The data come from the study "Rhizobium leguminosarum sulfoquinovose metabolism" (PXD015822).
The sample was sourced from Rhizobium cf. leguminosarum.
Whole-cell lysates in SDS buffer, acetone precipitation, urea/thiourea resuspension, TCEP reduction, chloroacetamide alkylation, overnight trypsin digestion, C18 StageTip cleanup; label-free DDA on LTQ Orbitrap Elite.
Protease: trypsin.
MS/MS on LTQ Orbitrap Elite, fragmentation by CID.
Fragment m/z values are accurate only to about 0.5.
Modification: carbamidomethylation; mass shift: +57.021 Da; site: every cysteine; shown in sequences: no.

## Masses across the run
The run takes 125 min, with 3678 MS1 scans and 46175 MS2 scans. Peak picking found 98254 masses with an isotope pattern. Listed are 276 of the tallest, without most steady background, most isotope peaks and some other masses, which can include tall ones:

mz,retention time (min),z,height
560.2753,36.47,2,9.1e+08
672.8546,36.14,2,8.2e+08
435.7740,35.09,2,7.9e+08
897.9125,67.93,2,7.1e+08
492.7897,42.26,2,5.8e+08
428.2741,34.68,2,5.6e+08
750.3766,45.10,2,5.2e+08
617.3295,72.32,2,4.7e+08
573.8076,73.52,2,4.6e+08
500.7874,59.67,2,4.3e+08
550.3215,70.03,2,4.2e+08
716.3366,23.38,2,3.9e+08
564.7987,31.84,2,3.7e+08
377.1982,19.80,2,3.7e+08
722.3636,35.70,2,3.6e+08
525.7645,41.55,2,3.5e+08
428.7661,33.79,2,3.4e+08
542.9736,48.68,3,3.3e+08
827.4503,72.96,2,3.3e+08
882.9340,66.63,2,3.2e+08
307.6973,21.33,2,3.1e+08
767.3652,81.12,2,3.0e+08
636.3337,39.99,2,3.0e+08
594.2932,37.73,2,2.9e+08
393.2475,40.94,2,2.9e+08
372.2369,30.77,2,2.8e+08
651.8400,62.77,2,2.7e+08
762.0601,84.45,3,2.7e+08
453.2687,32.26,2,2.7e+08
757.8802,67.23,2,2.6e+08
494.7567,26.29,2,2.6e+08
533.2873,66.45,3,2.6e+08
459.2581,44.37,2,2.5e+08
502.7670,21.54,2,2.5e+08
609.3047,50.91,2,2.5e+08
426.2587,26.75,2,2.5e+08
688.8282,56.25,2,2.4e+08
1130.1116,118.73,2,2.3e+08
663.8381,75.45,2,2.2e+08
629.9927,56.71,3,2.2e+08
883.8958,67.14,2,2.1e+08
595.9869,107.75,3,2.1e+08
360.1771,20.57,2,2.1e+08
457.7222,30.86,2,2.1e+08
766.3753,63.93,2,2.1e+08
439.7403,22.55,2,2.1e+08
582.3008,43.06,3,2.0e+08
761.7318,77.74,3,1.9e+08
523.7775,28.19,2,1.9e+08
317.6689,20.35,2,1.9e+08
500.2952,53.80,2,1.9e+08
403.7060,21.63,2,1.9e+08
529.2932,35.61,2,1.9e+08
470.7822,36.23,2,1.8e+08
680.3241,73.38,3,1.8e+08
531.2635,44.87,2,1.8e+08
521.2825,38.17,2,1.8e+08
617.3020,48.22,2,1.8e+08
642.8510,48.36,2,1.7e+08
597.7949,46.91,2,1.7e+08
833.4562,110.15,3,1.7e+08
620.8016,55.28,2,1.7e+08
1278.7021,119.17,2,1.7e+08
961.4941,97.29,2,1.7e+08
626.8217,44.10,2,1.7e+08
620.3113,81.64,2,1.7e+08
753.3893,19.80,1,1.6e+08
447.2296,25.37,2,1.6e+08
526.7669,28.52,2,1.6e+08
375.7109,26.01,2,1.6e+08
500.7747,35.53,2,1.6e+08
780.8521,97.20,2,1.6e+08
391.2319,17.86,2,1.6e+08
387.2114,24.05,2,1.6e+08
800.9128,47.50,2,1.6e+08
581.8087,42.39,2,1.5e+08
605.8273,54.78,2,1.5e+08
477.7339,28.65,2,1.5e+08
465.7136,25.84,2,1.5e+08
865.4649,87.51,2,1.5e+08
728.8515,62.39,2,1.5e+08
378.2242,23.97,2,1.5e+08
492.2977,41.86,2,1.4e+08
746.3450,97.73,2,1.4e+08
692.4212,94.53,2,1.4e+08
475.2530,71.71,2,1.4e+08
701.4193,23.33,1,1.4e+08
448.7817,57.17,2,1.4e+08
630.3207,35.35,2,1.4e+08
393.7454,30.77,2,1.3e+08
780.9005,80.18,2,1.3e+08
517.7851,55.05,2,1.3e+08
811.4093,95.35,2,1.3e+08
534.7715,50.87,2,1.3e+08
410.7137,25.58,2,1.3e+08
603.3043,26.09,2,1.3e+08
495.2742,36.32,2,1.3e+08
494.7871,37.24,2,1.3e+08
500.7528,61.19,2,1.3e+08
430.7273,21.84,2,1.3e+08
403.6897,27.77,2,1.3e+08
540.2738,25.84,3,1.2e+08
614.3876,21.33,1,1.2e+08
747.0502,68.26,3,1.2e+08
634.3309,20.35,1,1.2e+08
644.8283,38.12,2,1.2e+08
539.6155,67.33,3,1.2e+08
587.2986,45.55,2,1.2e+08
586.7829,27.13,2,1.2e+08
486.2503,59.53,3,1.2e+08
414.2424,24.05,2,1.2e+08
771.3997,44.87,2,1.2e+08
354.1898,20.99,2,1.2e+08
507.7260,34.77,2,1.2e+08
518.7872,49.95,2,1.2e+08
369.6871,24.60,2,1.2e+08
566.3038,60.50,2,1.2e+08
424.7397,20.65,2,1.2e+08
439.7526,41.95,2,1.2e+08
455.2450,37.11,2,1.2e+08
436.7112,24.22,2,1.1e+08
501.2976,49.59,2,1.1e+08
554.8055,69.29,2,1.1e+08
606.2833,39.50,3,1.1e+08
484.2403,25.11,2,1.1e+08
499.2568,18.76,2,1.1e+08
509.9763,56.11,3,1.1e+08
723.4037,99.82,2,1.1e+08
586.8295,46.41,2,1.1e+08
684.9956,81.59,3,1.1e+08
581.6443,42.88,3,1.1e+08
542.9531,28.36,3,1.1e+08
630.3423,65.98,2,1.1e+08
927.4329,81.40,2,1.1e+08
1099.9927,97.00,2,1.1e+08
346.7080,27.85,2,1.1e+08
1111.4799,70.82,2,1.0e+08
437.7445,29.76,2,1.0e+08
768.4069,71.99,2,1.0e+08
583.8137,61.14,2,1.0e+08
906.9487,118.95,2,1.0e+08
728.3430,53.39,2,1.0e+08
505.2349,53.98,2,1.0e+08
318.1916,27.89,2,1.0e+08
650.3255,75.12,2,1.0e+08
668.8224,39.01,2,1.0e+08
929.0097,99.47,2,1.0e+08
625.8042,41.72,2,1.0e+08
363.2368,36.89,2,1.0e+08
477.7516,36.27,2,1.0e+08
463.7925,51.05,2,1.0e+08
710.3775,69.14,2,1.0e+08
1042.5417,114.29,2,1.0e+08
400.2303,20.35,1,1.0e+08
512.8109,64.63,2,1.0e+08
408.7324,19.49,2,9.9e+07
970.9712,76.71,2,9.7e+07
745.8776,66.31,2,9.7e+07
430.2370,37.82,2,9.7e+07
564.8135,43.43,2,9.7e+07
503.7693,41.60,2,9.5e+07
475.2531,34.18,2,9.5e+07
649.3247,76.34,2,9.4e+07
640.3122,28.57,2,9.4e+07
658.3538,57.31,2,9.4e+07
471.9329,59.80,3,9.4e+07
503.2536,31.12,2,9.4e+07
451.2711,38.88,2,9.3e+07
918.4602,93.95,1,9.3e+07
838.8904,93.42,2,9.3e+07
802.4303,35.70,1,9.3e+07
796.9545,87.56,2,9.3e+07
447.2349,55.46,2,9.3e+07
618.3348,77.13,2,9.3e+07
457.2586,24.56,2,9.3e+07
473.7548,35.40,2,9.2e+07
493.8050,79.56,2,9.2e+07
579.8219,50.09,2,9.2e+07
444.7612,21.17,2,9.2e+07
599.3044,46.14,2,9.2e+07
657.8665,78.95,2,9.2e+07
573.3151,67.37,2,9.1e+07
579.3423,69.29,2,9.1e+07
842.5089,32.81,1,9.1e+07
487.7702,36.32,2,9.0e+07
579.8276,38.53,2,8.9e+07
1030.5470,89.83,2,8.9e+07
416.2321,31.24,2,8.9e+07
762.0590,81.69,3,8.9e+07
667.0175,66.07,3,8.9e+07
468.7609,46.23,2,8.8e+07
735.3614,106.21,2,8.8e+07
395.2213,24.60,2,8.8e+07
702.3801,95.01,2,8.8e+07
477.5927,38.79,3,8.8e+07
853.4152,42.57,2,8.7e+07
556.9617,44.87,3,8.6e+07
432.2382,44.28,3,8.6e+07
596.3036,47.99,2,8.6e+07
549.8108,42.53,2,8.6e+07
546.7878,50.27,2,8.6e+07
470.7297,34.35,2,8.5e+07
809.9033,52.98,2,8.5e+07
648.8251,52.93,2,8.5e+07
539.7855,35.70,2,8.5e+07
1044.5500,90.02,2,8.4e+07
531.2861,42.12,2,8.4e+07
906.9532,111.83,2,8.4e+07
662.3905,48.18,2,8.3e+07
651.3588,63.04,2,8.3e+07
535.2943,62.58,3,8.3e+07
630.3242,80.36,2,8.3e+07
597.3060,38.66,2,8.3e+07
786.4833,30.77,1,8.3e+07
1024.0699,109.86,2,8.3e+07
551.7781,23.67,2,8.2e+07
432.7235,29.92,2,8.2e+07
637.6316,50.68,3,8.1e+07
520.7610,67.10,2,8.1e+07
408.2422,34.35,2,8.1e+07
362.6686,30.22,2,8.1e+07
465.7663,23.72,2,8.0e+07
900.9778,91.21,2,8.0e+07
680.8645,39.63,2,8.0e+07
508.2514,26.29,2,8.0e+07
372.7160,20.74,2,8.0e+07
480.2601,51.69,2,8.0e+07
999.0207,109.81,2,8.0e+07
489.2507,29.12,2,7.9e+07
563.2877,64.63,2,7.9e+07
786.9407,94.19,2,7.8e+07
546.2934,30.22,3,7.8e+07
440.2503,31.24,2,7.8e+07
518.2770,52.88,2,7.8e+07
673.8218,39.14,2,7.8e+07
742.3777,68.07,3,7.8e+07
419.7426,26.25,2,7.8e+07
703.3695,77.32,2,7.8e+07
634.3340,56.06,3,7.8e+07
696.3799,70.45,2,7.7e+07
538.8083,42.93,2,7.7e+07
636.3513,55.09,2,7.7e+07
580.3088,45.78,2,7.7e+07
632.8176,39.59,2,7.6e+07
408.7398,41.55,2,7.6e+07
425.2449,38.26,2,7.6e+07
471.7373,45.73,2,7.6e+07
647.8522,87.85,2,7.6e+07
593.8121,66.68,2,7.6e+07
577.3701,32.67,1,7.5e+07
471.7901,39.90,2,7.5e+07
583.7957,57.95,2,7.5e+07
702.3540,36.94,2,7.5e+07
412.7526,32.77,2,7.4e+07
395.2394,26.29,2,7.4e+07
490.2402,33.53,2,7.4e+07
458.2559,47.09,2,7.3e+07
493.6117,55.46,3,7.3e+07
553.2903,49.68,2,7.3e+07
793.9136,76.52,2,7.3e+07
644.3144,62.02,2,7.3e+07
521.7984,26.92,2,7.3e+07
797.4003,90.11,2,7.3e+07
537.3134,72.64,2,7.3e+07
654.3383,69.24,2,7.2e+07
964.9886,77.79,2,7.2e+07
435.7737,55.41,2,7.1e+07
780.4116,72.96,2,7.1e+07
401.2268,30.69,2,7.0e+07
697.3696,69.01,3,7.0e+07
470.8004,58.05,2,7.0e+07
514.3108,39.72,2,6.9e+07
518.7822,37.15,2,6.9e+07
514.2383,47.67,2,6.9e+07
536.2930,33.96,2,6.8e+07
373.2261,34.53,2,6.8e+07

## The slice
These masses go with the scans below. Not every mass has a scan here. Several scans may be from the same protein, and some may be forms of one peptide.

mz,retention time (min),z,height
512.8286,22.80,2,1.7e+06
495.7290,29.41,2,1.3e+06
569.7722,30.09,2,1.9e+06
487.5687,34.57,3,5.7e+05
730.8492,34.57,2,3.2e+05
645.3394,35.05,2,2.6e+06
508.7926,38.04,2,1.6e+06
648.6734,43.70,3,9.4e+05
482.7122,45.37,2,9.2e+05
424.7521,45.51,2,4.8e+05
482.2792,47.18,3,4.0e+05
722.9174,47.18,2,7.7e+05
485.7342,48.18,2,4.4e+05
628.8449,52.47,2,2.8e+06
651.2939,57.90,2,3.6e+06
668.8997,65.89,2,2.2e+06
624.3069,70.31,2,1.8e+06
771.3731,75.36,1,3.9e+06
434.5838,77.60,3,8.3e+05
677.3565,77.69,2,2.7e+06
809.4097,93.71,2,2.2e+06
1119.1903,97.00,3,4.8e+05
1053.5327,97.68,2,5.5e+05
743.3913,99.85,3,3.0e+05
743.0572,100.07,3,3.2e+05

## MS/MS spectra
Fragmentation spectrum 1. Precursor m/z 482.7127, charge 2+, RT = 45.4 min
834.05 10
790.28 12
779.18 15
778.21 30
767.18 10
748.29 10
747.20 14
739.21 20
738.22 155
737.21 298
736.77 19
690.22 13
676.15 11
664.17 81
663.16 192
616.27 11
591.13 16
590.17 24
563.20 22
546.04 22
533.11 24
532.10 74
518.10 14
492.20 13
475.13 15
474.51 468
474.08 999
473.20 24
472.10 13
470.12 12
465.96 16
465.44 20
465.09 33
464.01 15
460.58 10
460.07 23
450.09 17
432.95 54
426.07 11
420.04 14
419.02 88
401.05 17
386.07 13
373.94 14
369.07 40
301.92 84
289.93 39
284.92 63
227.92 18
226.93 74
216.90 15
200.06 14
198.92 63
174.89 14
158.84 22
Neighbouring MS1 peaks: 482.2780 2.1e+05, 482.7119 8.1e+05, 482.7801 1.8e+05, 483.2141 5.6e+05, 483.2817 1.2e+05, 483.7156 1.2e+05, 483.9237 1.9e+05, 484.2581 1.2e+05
Fragment ions:
284.92: b2-NH3
289.93: y2
301.92: b2
419.02: y3
420.04: y3 13C
432.95: b3
474.51: precursor-NH3 2+
532.10: y4
533.11: y4 13C
546.04: b4
663.16: y5
664.17: y5 13C
778.21: y6
779.18: y6 13C
Best hit: WDMIEDR - 99%
Source protein: GTPase Der (der, B5ZYX3, Rhizobium leguminosarum)

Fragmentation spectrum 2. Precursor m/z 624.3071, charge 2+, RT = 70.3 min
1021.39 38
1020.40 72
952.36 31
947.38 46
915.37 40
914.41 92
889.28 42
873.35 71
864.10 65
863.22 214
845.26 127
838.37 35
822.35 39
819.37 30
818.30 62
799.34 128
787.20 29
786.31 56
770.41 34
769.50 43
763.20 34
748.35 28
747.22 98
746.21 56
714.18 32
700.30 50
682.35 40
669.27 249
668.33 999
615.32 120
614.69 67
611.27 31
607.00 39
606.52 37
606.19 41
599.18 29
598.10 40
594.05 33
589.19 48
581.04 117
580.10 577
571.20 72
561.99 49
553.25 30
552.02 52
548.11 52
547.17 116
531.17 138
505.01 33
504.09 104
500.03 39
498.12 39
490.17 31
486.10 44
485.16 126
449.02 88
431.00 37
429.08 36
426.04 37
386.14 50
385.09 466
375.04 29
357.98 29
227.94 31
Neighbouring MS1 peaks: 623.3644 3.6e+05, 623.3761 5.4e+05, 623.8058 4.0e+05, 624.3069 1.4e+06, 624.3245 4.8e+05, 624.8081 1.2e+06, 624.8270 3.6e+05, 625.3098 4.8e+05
Fragment ions:
385.09: y3
386.14: y3 13C
431.00: b4-H2O
449.02: b4
531.17: y9 2+
561.99: b5-H2O
571.20: y5
580.10: b5
581.04: b5 13C
615.32: precursor-H2O 2+
668.33: y6
669.27: y6 13C
746.21: b7-H2O
799.34: y7
845.26: b8-H2O
863.22: b8
864.10: b8 13C
914.41: y8
915.37: y8 13C
Best hit: ADFDMPSVPIR - 99%
Source protein: GTPase Der (der, B5ZYX3, Rhizobium leguminosarum)

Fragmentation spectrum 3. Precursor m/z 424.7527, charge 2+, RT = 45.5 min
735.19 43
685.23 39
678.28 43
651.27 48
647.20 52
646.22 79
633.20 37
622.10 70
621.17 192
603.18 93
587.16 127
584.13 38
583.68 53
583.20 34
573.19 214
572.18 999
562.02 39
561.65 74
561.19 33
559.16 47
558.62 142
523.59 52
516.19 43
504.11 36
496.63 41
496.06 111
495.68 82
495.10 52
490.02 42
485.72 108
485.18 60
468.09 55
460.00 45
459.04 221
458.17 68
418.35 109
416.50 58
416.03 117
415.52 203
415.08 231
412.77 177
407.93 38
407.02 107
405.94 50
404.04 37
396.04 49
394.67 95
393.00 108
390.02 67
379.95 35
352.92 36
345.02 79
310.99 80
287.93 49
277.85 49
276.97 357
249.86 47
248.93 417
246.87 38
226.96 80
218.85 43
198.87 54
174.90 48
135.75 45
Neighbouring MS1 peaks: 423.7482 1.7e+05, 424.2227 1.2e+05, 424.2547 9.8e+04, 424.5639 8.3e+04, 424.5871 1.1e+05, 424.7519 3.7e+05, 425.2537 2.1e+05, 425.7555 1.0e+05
Fragment ions:
174.90: y1
248.93: a2
276.97: b2
345.02: y3
390.02: b3
415.52: precursor-H2O 2+
459.04: y4
460.00: y4 13C
504.11: b4
561.19: b5
572.18: y5
573.19: y5 13C
646.22: a6
685.23: y6
Best hit: YLINGLR - 98%
Source protein: GTPase Der (der, B5ZYX3, Rhizobium leguminosarum)

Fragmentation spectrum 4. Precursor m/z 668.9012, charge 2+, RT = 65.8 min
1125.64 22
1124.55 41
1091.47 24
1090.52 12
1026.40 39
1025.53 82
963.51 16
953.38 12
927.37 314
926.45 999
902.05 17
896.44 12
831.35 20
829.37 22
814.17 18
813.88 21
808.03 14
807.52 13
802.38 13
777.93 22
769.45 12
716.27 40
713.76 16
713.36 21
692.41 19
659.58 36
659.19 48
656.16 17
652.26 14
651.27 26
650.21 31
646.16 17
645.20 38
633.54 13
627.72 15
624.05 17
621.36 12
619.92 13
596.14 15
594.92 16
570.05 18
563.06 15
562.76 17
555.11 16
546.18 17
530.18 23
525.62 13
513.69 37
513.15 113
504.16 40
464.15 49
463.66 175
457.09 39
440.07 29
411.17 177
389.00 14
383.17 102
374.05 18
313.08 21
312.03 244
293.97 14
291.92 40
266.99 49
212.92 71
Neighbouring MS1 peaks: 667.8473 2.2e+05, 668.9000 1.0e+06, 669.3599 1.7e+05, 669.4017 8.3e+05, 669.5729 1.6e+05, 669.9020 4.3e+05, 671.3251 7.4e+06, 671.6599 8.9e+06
Fragment ions:
212.92: b2
312.03: b3
383.17: a4
411.17: b4
463.66: y9 2+
513.15: y5-NH3 or y10 2+
530.18: y5
645.20: y6
646.16: y6 13C
716.27: y7
829.37: y8
926.45: y9
927.37: y9 13C
1025.53: y10
1026.40: y10 13C
1091.47: b11
1124.55: y11
1125.64: y11 13C
Best hit: VLVVPIADGVQAR - 99%
Source protein: N-acetyltransferase (HLI17_18420, A0A7Y2W6G4, Rhizobium laguerreae)

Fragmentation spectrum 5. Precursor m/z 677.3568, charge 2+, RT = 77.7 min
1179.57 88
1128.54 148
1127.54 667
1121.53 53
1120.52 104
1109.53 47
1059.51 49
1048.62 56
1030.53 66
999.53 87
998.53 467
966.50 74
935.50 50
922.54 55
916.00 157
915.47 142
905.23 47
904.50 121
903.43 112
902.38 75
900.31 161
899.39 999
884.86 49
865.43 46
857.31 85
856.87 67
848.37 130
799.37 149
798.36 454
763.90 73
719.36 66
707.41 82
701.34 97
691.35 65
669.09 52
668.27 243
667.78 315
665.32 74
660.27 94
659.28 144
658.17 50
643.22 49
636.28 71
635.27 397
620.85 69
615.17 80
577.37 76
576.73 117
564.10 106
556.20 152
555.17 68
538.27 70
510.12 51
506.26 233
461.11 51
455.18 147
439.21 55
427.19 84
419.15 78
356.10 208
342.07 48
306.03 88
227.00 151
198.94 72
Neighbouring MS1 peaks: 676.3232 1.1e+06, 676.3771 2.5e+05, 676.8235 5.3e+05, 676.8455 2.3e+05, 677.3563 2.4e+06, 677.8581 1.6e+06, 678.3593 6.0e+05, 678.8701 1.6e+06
Fragment ions:
227.00: b2
306.03: y2
356.10: b3
419.15: y3
427.19: a4
455.18: b4
506.26: y4
538.27: b5-H2O
556.20: b5
620.85: y10 2+
635.27: y5
636.28: y5 13C
668.27: precursor-H2O 2+
691.35: a6
701.34: b6-H2O
719.36: b6
798.36: y6
799.37: y6 13C
848.37: b7
899.39: y7
900.31: y7 13C
935.50: b8
998.53: y8
999.53: y8 13C
1030.53: b9-H2O
1048.62: b9
1109.53: y9-H2O
1127.54: y9
1128.54: y9 13C
1179.57: b10
Best hit: LLEVTYESLMR - 99%
Source protein: Methionine aminopeptidase (map, A0A1S9G7L8, Rhizobium laguerreae)

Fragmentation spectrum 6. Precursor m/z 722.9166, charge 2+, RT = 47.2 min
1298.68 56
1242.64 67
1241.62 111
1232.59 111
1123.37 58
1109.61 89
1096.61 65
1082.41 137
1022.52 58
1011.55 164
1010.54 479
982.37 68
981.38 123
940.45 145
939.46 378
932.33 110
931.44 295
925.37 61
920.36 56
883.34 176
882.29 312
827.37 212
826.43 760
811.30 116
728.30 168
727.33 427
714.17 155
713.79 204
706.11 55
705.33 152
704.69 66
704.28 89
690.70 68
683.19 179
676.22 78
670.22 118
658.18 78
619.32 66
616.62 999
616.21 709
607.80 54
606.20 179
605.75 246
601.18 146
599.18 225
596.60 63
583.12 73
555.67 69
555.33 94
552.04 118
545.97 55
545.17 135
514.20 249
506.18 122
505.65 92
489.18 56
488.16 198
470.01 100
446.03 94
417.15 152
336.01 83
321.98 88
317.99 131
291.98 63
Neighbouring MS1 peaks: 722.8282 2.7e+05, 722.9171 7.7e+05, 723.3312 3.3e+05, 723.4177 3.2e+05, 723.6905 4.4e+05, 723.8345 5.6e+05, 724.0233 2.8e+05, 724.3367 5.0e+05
Fragment ions:
317.99: b3-H2O
336.01: b3
417.15: y4 or b4-H2O
488.16: b5-H2O
506.18: b5
514.20: y5
555.33: y11 2+
601.18: b6-H2O
605.75: y12 2+
619.32: b6
670.22: y6
713.79: precursor-H2O 2+
727.33: y7
728.30: y7 13C
826.43: y8
827.37: y8 13C
931.44: b9
932.33: b9 13C
939.46: y9
940.45: y9 13C
1010.54: y10
1011.55: y10 13C
1109.61: y11
1241.62: b12
1242.64: b12 13C
1298.68: b13
Best hit: SFTVAIVGRPNVGK - 99%
Source protein: GTPase Der (der, B5ZYX3, Rhizobium leguminosarum)

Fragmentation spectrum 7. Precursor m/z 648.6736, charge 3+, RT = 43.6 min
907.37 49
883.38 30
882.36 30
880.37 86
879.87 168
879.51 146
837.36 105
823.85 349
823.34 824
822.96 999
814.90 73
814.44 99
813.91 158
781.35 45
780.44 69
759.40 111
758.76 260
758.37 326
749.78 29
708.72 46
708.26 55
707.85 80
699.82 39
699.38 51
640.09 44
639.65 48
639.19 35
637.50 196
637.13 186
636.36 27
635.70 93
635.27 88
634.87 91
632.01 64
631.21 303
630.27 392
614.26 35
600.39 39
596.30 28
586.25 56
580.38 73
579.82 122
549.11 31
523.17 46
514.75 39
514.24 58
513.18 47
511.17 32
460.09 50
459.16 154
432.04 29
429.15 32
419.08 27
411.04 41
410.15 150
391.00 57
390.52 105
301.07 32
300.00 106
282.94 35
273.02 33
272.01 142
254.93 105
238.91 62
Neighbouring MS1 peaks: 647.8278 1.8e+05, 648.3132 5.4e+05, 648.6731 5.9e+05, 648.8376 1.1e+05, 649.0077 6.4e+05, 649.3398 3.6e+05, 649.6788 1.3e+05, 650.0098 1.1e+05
Fragment ions:
300.00: b2
429.15: b3
459.16: y9 2+
579.82: y11 2+
586.25: y6
634.87: y12-H2O 2+
707.85: y13 2+
758.37: y14 2+
780.44: y8
781.35: y8 13C
813.91: b14 2+ or y15-H2O 2+
822.96: y15 2+
879.87: y16 2+
Best hit: WLETQQIQHPPPAVSGR - 99%
Source protein: GTPase Der (der, B5ZYX3, Rhizobium leguminosarum)

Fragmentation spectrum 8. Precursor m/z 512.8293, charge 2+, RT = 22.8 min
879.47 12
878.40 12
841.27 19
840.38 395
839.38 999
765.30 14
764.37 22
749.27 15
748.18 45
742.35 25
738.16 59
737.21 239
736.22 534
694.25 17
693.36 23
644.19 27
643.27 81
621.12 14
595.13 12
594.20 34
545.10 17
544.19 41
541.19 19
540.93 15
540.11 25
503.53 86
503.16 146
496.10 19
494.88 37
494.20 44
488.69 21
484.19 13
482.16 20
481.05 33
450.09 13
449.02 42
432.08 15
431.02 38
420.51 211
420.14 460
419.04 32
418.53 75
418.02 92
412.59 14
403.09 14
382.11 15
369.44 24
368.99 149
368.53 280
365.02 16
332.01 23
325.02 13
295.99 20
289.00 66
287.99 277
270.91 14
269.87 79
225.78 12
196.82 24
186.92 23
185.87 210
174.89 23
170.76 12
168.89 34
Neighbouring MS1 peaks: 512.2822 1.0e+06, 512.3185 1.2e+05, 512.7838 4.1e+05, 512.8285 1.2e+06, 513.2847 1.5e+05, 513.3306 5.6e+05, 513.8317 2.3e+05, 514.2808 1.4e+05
Fragment ions:
168.89: b2-NH3
185.87: b2
332.01: y3
420.14: y8 2+
431.02: y4
432.08: y4 13C
481.05: b5
503.53: precursor-H2O 2+
544.19: y5
545.10: y5 13C
594.20: b6
595.13: b6 13C
643.27: y6
644.19: y6 13C
693.36: b7
742.35: y7
764.37: b8
839.38: y8
840.38: y8 13C
Best hit: GKPVVLVANK - 99%
Source protein: GTPase Der (der, B5ZYX3, Rhizobium leguminosarum)

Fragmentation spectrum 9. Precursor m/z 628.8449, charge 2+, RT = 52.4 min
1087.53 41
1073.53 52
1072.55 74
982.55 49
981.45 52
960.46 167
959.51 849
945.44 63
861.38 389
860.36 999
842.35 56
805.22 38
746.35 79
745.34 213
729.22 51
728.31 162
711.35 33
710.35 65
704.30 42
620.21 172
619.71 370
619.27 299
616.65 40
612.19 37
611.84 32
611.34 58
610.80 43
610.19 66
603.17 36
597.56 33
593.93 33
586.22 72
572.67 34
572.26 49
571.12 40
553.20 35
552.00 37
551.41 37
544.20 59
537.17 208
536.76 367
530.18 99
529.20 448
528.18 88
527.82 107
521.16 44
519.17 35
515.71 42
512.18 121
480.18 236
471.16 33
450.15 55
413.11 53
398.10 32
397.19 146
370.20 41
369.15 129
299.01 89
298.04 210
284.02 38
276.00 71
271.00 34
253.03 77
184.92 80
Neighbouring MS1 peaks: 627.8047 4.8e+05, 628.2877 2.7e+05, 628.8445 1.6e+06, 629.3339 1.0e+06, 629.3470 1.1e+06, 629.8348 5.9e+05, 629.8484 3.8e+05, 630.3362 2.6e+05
Fragment ions:
184.92: b2
276.00: y2
298.04: b3
369.15: a4
397.19: b4
398.10: b4 13C
480.18: y9 2+
512.18: b5 or y5-NH3
527.82: y10-H2O 2+
529.20: y5
530.18: y5 13C
536.76: y10 2+
572.26: y11 2+
619.71: precursor-H2O 2+
710.35: b7-H2O
711.35: b7-H2O 13C
728.31: b7
729.22: b7 13C
745.34: y7
746.35: y7 13C
842.35: y8-H2O
860.36: y8
861.38: y8 13C
959.51: y9
960.46: y9 13C
981.45: b10
1072.55: y10
1073.53: y10 13C
Best hit: LALVDDTPGVTR - 99%
Source protein: GTPase Der (der, B5ZYX3, Rhizobium leguminosarum)

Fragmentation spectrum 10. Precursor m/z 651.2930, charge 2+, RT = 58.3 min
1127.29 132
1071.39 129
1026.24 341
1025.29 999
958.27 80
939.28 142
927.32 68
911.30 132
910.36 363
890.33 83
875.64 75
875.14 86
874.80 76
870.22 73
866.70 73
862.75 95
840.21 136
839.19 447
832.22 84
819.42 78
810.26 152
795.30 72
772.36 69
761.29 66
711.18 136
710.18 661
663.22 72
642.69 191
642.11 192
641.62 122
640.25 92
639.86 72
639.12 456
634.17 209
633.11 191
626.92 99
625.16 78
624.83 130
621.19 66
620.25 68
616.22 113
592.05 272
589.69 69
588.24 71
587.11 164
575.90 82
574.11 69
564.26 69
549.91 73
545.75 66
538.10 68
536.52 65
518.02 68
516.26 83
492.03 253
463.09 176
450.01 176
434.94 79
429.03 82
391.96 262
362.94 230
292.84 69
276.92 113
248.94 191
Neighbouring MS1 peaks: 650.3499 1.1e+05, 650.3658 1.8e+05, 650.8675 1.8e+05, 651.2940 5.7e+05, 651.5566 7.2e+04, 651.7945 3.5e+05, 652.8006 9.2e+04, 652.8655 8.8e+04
Fragment ions:
248.94: a2
276.92: b2
362.94: y3
391.96: b3
463.09: b4
492.03: y4
574.11: b5-H2O
592.05: b5
639.12: y5
642.11: precursor-H2O 2+
663.22: b6
710.18: y6
711.18: y6 13C
810.26: b7
839.19: y7
840.21: y7 13C
910.36: y8
911.30: y8 13C
939.28: b8
1025.29: y9
1026.24: y9 13C
1127.29: b10
Best hit: LYDAEAFEGMR - 99%
Source protein: Methionine aminopeptidase (map, A0A1S9G7L8, Rhizobium laguerreae)

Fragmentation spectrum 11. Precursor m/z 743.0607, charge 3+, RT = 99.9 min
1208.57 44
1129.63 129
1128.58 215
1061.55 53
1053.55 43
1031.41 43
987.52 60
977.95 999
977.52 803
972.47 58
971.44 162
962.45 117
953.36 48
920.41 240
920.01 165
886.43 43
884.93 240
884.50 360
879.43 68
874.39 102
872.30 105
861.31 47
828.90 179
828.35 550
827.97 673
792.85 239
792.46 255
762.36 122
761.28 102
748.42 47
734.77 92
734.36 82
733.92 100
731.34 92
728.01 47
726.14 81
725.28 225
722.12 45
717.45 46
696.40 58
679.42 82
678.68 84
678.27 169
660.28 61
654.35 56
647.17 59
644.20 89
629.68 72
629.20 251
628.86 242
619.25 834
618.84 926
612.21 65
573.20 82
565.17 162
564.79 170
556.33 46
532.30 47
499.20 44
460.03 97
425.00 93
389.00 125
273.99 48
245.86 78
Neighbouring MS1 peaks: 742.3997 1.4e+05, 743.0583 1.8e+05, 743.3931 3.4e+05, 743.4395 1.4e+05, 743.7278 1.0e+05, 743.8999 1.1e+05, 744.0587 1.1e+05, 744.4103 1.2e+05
Fragment ions:
273.99: b2
389.00: b3
460.03: b4
532.30: y4
564.79: y10 2+
573.20: b5
628.86: y11 2+
644.20: b6
647.17: y5
678.27: y12 2+
748.42: y6
792.46: y14 2+
827.97: y15 2+
861.31: y7
872.30: b8
884.50: y16 2+
920.41: y17 2+
953.36: b9-H2O
971.44: b9
972.47: b9 13C
977.95: y18 2+
1031.41: y9
1128.58: y10
1129.63: y10 13C
Best hit: CLDALADIVKPGLLTDEIDR - 99%
Source protein: Methionine aminopeptidase (map, A0A1S9G7L8, Rhizobium laguerreae)

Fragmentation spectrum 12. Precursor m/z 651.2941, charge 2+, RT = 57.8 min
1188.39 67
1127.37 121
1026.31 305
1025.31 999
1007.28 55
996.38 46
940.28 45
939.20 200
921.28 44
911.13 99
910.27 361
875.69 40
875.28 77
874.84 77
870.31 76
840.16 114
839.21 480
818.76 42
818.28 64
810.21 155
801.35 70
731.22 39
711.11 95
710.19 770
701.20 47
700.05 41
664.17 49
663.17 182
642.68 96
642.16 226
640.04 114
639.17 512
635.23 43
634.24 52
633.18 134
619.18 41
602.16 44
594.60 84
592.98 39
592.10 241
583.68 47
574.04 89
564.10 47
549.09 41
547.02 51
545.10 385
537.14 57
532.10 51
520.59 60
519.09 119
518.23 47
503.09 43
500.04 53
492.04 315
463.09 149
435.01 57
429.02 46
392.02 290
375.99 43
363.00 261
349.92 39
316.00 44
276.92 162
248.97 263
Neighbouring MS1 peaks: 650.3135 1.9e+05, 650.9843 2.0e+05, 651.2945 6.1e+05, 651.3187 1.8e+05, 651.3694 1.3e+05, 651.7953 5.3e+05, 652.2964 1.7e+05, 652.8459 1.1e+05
The same precursor as scan 10. The peaks in common include that scan's b10, y3, y4, y5, y6, y7, y8 and y9.
Fragment ions:
248.97: a2
276.92: b2
363.00: y3
392.02: b3
435.01: a4
463.09: b4
492.04: y4
564.10: a5
574.04: b5-H2O
592.10: b5
592.98: b5 13C
594.60: y10 2+
639.17: y5
640.04: y5 13C
642.16: precursor-H2O 2+
663.17: b6
664.17: b6 13C
710.19: y6
711.11: y6 13C
810.21: b7
839.21: y7
840.16: y7 13C
910.27: y8
911.13: y8 13C
921.28: b8-H2O
939.20: b8
940.28: b8 13C
996.38: b9
1007.28: y9-H2O
1025.31: y9
1026.31: y9 13C
1127.37: b10
1188.39: y10
Best hit: LYDAEAFEGMR - 99%
Source protein: Methionine aminopeptidase (map, A0A1S9G7L8, Rhizobium laguerreae)

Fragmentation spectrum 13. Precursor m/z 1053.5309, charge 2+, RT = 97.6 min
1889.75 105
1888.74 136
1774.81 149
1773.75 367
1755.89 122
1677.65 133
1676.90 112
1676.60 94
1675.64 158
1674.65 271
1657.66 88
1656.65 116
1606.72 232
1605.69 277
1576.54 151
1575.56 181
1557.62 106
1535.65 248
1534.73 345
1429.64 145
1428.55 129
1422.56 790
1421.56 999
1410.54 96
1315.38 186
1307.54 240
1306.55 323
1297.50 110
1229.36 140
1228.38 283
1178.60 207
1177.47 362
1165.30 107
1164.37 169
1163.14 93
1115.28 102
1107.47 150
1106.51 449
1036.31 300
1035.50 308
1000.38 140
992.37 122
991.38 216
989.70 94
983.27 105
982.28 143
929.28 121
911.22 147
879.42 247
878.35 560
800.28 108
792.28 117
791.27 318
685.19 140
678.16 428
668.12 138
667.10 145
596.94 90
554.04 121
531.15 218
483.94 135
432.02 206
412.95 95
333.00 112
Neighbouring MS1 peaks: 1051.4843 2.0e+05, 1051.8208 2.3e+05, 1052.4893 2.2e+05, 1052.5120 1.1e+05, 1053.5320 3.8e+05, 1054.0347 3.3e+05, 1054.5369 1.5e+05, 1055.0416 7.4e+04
Fragment ions:
333.00: y3
412.95: b4-NH3
432.02: y4
483.94: b5-NH3
531.15: y5
554.04: b6-H2O
667.10: b7-H2O
678.16: y6
685.19: b7
791.27: y7
792.28: y7 13C
800.28: b8
878.35: y8
879.42: y8 13C
911.22: b9-H2O
929.28: b9
982.28: b10-H2O
991.38: y9
992.37: y9 13C
1000.38: b10
1106.51: y10
1107.47: y10 13C
1115.28: b11
1177.47: y11
1178.60: y11 13C
1228.38: b12
1229.36: b12 13C
1297.50: b13-H2O
1306.55: y12
1307.54: y12 13C
1315.38: b13
1410.54: b14-H2O
1421.56: y13
1422.56: y13 13C
1428.55: b14
1534.73: y14
1535.65: y14 13C
1557.62: b15-H2O
1575.56: b15
1576.54: b15 13C
1605.69: y15
1606.72: y15 13C
1656.65: b16-H2O
1674.65: b16
1675.64: b16 13C
1773.75: b17
1774.81: b17 13C
1888.74: b18
Best hit: AQTEAAIDEADLSLFVVDAK - 99%
Source protein: GTPase Der (der, B5ZYX3, Rhizobium leguminosarum)

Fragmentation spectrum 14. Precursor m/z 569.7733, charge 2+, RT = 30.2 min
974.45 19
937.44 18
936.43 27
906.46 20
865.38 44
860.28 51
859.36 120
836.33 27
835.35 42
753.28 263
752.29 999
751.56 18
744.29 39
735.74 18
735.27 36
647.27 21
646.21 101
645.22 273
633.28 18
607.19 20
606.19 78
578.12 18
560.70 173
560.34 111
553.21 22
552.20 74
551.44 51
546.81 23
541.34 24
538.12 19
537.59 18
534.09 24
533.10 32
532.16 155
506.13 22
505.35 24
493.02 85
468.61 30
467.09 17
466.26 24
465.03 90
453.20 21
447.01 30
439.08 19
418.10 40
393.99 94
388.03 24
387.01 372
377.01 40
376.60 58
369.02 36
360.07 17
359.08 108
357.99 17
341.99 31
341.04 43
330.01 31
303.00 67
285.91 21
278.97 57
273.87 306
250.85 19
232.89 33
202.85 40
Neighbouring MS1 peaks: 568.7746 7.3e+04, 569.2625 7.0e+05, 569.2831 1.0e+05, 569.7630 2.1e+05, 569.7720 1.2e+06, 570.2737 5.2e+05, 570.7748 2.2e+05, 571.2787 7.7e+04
Fragment ions:
202.85: b2
273.87: b3
359.08: a4
369.02: b4-H2O
376.60: y6 2+
387.01: b4
388.03: b4 13C
439.08: y3
468.61: y8 2+
560.70: precursor-H2O 2+
735.27: y6-NH3
752.29: y6
753.28: y6 13C
865.38: y7
Best hit: SDALPESYTR - 85%; else none of these - 15%
Source protein: GTPase Der (der, B5ZYX3, Rhizobium leguminosarum)

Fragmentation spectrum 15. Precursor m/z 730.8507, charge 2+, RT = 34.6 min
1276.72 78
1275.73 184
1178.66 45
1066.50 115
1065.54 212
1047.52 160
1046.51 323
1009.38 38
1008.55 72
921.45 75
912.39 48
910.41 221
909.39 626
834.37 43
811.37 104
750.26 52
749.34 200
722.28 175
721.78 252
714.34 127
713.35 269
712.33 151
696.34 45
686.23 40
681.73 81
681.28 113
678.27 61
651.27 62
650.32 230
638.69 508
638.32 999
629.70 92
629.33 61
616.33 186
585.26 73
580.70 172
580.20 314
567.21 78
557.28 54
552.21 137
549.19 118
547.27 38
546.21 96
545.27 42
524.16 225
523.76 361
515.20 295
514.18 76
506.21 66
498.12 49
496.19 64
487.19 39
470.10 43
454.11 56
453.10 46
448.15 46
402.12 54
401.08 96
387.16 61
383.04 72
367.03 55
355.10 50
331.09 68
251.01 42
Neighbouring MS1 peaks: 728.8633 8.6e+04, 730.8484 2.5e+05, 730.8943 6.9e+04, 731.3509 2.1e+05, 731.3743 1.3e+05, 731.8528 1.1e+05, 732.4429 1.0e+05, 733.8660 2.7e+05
Fragment ions:
387.16: a4
448.15: y3
523.76: y8 2+
549.19: y4
552.21: b5
580.20: y9 2+
650.32: y5
651.27: y5 13C
681.28: y11 2+
712.33: b6
721.78: precursor-H2O 2+
749.34: y6
750.26: y6 13C
811.37: b7
909.39: y7
910.41: y7 13C
912.39: b8
1046.51: y8
1047.52: y8 13C
Best hit: VSDIHCVTTWSR - 99%
Source protein: Molybdopterin-binding protein (A4A59_34560, A0A154I854, Rhizobium leguminosarum)

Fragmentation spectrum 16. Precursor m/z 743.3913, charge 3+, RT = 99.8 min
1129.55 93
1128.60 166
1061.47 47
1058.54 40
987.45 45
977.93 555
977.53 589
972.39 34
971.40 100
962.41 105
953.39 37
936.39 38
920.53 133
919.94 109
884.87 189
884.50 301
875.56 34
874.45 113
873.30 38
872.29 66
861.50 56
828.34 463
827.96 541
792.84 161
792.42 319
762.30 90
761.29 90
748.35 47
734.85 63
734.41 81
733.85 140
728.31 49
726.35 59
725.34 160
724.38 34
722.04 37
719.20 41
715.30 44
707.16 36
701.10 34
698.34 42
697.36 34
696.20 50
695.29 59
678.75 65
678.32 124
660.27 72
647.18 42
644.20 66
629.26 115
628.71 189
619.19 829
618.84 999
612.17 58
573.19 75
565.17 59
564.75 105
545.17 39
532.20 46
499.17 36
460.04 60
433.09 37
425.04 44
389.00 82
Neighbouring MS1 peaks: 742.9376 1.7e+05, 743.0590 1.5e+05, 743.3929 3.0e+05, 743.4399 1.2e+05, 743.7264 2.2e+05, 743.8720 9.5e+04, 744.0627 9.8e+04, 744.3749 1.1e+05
Fragment ions:
389.00: b3
460.04: b4
532.20: y4
564.75: y10 2+
573.19: b5
628.71: y11 2+
644.20: b6
647.18: y5
678.32: y12 2+
748.35: y6
792.42: y14 2+
827.96: y15 2+
861.50: y7
872.29: b8
873.30: b8 13C
884.50: y16 2+
919.94: y17 2+
971.40: b9
972.39: b9 13C
977.53: y18 2+
1128.60: y10
1129.55: y10 13C
Best hit: CLDALADIVKPGLLTDEIDR at M+1 - 99%
Source protein: Methionine aminopeptidase (map, A0A1S9G7L8, Rhizobium laguerreae)

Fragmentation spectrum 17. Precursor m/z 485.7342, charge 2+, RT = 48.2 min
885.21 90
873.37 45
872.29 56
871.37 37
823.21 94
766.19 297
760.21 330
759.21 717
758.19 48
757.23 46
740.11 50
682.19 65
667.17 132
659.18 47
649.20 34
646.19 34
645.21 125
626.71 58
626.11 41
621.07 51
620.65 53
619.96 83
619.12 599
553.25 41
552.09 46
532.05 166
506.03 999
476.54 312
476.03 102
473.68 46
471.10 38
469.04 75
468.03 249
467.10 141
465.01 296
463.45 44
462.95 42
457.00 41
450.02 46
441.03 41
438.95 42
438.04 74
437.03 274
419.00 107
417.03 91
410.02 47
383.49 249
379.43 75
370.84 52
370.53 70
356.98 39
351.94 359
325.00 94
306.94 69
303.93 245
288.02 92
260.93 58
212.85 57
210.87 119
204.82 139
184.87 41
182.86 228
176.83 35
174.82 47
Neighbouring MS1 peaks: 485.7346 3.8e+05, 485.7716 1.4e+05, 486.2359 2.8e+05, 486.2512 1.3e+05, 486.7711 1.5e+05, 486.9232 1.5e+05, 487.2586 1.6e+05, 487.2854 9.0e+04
Fragment ions:
174.82: y1
204.82: b2
303.93: y2
351.94: b3
383.49: y6 2+
419.00: y3
437.03: a4
465.01: b4
476.54: precursor-H2O 2+
506.03: y4
552.09: b5
619.12: y5
619.96: y5 13C
649.20: b6-H2O
667.17: b6
766.19: y6
823.21: y7
Best hit: FGFISDER - 99%
Source protein: Uncharacterized protein (ELI03_34000, A0A4Q8XPG8, Rhizobium leguminosarum)

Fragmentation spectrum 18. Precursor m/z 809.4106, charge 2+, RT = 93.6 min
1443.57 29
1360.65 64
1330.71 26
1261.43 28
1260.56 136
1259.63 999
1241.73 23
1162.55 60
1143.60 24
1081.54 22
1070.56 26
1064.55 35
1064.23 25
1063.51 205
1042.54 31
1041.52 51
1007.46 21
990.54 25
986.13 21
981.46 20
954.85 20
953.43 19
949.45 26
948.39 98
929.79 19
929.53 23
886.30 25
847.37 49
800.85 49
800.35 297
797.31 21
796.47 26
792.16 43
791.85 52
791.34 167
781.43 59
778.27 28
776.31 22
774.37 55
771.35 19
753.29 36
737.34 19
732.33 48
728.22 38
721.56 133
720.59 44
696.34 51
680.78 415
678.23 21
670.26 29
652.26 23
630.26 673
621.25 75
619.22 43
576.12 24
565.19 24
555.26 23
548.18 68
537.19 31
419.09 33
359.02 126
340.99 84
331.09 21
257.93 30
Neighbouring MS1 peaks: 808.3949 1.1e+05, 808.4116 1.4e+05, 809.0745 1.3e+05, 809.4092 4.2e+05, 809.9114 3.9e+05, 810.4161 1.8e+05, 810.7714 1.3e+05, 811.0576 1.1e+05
Fragment ions:
331.09: a4
340.99: b4-H2O
359.02: b4
419.09: y3
537.19: b6-H2O
548.18: y4
555.26: b6
619.22: y5
630.26: y11 2+
652.26: b7-H2O
670.26: b7
680.78: y12 2+
732.33: y6
753.29: b8-H2O
771.35: b8
800.35: precursor-H2O 2+
847.37: y7
886.30: b9
948.39: y8
949.45: y8 13C
981.46: b10-H2O
1063.51: y9
1070.56: b11
1162.55: y10
1259.63: y11
1260.56: y11 13C
1330.71: b13
1360.65: y12
1443.57: b14
Best hit: SGLTPVDTDLAEMLR - 99%
Source protein: a variant or close relative of GTPase Der (der, B5ZYX3, Rhizobium leguminosarum)

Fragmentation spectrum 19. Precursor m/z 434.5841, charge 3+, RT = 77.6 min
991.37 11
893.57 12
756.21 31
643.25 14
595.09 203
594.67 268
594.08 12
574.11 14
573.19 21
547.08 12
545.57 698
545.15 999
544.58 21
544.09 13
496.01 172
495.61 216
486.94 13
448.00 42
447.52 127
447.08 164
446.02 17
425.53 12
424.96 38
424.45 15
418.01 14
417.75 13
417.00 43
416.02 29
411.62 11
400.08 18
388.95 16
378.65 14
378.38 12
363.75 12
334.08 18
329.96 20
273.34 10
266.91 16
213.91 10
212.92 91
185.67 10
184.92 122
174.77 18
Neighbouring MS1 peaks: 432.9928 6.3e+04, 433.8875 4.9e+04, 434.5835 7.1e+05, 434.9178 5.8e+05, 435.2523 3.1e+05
Fragment ions:
212.92: b2
447.08: y6 2+
495.61: y7 2+
545.15: y8 2+
594.67: y9 2+
756.21: y5
Best hit: LVVPHLYFWK - 99%
Source protein: Molybdopterin-binding protein (A4A59_34560, A0A154I854, Rhizobium leguminosarum)

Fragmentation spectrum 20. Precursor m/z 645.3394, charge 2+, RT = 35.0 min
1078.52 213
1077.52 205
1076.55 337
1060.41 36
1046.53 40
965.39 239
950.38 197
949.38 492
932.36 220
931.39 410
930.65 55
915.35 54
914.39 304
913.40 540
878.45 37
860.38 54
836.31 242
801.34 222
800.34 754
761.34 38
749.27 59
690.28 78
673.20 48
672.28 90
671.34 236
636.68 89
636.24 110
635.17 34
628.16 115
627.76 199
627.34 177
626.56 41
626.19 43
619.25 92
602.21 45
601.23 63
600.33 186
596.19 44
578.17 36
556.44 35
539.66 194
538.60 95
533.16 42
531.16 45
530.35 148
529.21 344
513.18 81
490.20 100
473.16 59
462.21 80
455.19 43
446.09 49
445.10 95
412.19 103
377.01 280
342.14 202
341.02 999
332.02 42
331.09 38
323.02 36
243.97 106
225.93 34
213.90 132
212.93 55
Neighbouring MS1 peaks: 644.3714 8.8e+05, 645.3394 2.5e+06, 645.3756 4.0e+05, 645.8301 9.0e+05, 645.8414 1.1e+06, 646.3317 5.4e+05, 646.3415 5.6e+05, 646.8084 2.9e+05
Fragment ions:
213.90: b2
243.97: y2
341.02: y3
377.01: b3
412.19: y4
462.21: a4
473.16: b4-NH3
490.20: b4
513.18: y5
600.33: y6
619.25: b5
636.24: precursor-H2O 2+
671.34: y7
690.28: b6
749.27: a7
800.34: y8
801.34: y8 13C
860.38: b8-H2O
878.45: b8
913.40: y9
914.39: y9 13C
931.39: b9-H2O
949.38: b9
950.38: b9 13C
1046.53: b10
1076.55: y10
1077.52: y10 13C
Best hit: VNYIEASTAPPK - 99%
Source protein: Methionine aminopeptidase (map, A0A1S9G7L8, Rhizobium laguerreae)

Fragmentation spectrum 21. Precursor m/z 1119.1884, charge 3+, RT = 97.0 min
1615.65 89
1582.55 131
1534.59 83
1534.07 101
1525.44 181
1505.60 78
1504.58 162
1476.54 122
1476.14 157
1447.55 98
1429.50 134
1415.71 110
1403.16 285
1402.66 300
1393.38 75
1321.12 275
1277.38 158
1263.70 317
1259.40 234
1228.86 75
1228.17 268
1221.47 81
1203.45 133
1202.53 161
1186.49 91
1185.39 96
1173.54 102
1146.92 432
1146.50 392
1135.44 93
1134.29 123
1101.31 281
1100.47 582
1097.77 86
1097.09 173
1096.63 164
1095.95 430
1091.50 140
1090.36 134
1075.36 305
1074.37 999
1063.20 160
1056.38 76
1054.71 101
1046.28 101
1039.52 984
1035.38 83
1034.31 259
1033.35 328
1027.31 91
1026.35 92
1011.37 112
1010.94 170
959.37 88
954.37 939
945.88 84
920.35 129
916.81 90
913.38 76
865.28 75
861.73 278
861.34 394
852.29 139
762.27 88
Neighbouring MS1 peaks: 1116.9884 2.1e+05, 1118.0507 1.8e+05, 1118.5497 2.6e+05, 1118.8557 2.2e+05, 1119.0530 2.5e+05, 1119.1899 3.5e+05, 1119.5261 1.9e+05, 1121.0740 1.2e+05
Fragment ions:
861.34: y16 2+
954.37: y18 2+
1010.94: y19 2+
1026.35: y9
1039.52: y20 2+
1063.20: b10
1095.95: y21 2+
1100.47: b22 2+
1146.92: y22 2+
1228.17: y23 2+
1263.70: y24 2+
1277.38: b12
1321.12: y25 2+
1402.66: y26 2+
1447.55: b14
1476.14: y27 2+
1504.58: b15 or y28 2+
1534.07: b30 2+
Best hit: GSDSGFYDAYTLGLGEPTPISAEHGQGMLDLR at M+1 - 90%
Source protein: a variant or close relative of GTPase Der (der, B5ZYX3, Rhizobium leguminosarum)

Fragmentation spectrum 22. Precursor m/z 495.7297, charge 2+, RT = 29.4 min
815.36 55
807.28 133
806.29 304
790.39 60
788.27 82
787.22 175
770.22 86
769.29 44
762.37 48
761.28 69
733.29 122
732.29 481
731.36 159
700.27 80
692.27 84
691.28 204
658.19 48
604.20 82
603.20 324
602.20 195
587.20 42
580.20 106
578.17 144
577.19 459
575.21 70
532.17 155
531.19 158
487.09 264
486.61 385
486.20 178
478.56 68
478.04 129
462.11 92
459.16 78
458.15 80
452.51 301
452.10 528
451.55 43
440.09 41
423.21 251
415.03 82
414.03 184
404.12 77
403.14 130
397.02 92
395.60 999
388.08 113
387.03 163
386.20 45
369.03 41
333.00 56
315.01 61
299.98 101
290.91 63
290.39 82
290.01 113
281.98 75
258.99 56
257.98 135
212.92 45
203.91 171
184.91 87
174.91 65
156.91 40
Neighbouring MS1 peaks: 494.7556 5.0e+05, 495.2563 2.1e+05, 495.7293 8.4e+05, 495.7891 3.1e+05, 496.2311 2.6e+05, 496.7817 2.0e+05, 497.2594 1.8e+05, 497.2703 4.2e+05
Fragment ions:
156.91: a2
184.91: b2
203.91: y2
281.98: b3-H2O
299.98: b3
315.01: y3-H2O
333.00: y3
397.02: b4-NH3
414.03: b4
452.10: y8 2+
462.11: y4-H2O
486.61: precursor-H2O 2+
577.19: y5
578.17: y5 13C
658.19: b6
691.28: y6
692.27: y6 13C
769.29: b7-H2O
770.22: b7-NH3
787.22: b7
806.29: y7
807.28: y7 13C
Best hit: SPDNPFEGK - 99%
Source protein: a variant or close relative of GTPase Der (der, B5ZYX3, Rhizobium leguminosarum)

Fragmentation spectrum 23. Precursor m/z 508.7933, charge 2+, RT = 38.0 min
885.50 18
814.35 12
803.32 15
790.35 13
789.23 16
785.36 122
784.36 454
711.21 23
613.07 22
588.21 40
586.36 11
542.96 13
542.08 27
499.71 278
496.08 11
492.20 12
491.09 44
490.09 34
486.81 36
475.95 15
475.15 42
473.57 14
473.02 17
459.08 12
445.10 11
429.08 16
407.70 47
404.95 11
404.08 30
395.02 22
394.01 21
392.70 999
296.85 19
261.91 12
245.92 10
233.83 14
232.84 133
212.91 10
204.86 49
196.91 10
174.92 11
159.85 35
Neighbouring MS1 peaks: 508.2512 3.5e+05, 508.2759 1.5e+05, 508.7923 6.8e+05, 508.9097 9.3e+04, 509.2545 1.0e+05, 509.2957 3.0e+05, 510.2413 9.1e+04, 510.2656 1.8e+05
Fragment ions:
204.86: a2
232.84: b2
392.70: y8 2+
404.08: y4
404.95: y4 13C
475.15: y5
475.95: y5 13C
499.71: precursor-H2O 2+
542.08: b5
542.96: b5 13C
588.21: y6
613.07: b6
784.36: y8
785.36: y8 13C
Best hit: MTPVLAGTVK - 99%
Source protein: N-acetyltransferase (HLI17_18420, A0A7Y2W6G4, Rhizobium laguerreae)

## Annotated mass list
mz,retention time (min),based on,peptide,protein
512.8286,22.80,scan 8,GKPVVLVANK,der
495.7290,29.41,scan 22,SPDNPFEGK,a variant or close relative of der
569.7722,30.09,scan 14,SDALPESYTR,der
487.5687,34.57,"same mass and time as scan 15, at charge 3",VSDIHCVTTWSR,Molybdopterin-binding protein (A0A154I854)
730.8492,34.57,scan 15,VSDIHCVTTWSR,Molybdopterin-binding protein (A0A154I854)
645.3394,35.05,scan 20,VNYIEASTAPPK,map
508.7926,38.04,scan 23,MTPVLAGTVK,N-acetyltransferase (A0A7Y2W6G4)
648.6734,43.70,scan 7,WLETQQIQHPPPAVSGR,der
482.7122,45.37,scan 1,WDMIEDR,der
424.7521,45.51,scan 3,YLINGLR,der
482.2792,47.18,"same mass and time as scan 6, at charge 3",SFTVAIVGRPNVGK,der
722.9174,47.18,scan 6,SFTVAIVGRPNVGK,der
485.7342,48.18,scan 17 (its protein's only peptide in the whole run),FGFISDER,Uncharacterized protein (A0A4Q8XPG8) (rests on one peptide)
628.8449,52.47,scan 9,LALVDDTPGVTR,der
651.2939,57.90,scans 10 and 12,LYDAEAFEGMR,map
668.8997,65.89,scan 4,VLVVPIADGVQAR,N-acetyltransferase (A0A7Y2W6G4)
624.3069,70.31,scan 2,ADFDMPSVPIR,der
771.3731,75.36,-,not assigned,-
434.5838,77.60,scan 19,LVVPHLYFWK,Molybdopterin-binding protein (A0A154I854)
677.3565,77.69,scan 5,LLEVTYESLMR,map
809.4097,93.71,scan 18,SGLTPVDTDLAEMLR,a variant or close relative of der
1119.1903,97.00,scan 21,GSDSGFYDAYTLGLGEPTPISAEHGQGMLDLR at M+1,a variant or close relative of der
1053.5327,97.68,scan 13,AQTEAAIDEADLSLFVVDAK,der
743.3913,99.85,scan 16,CLDALADIVKPGLLTDEIDR at M+1,map
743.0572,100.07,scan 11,CLDALADIVKPGLLTDEIDR,map

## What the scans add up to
- Scans 1, 2, 3, 6, 7, 8, 9, 13, 14, 18, 21 and 22: 12 peptides of GTPase Der (der, B5ZYX3, Rhizobium leguminosarum) or of its close relatives.
- Scans 4 and 23: 2 peptides of N-acetyltransferase (HLI17_18420, A0A7Y2W6G4, Rhizobium laguerreae). These scans cover residues 86-95 and 166-178 of its 187 residues.
- Scans 5, 10, 11, 12, 16 and 20: 4 peptides of Methionine aminopeptidase (map, A0A1S9G7L8, Rhizobium laguerreae). These scans cover residues 2-13, 20-30, 39-58 and 138-148 of its 278 residues.
- Scans 15 and 19: 2 peptides of Molybdopterin-binding protein (A4A59_34560, A0A154I854, Rhizobium leguminosarum). These scans cover residues 92-103 and 172-181 of its 220 residues.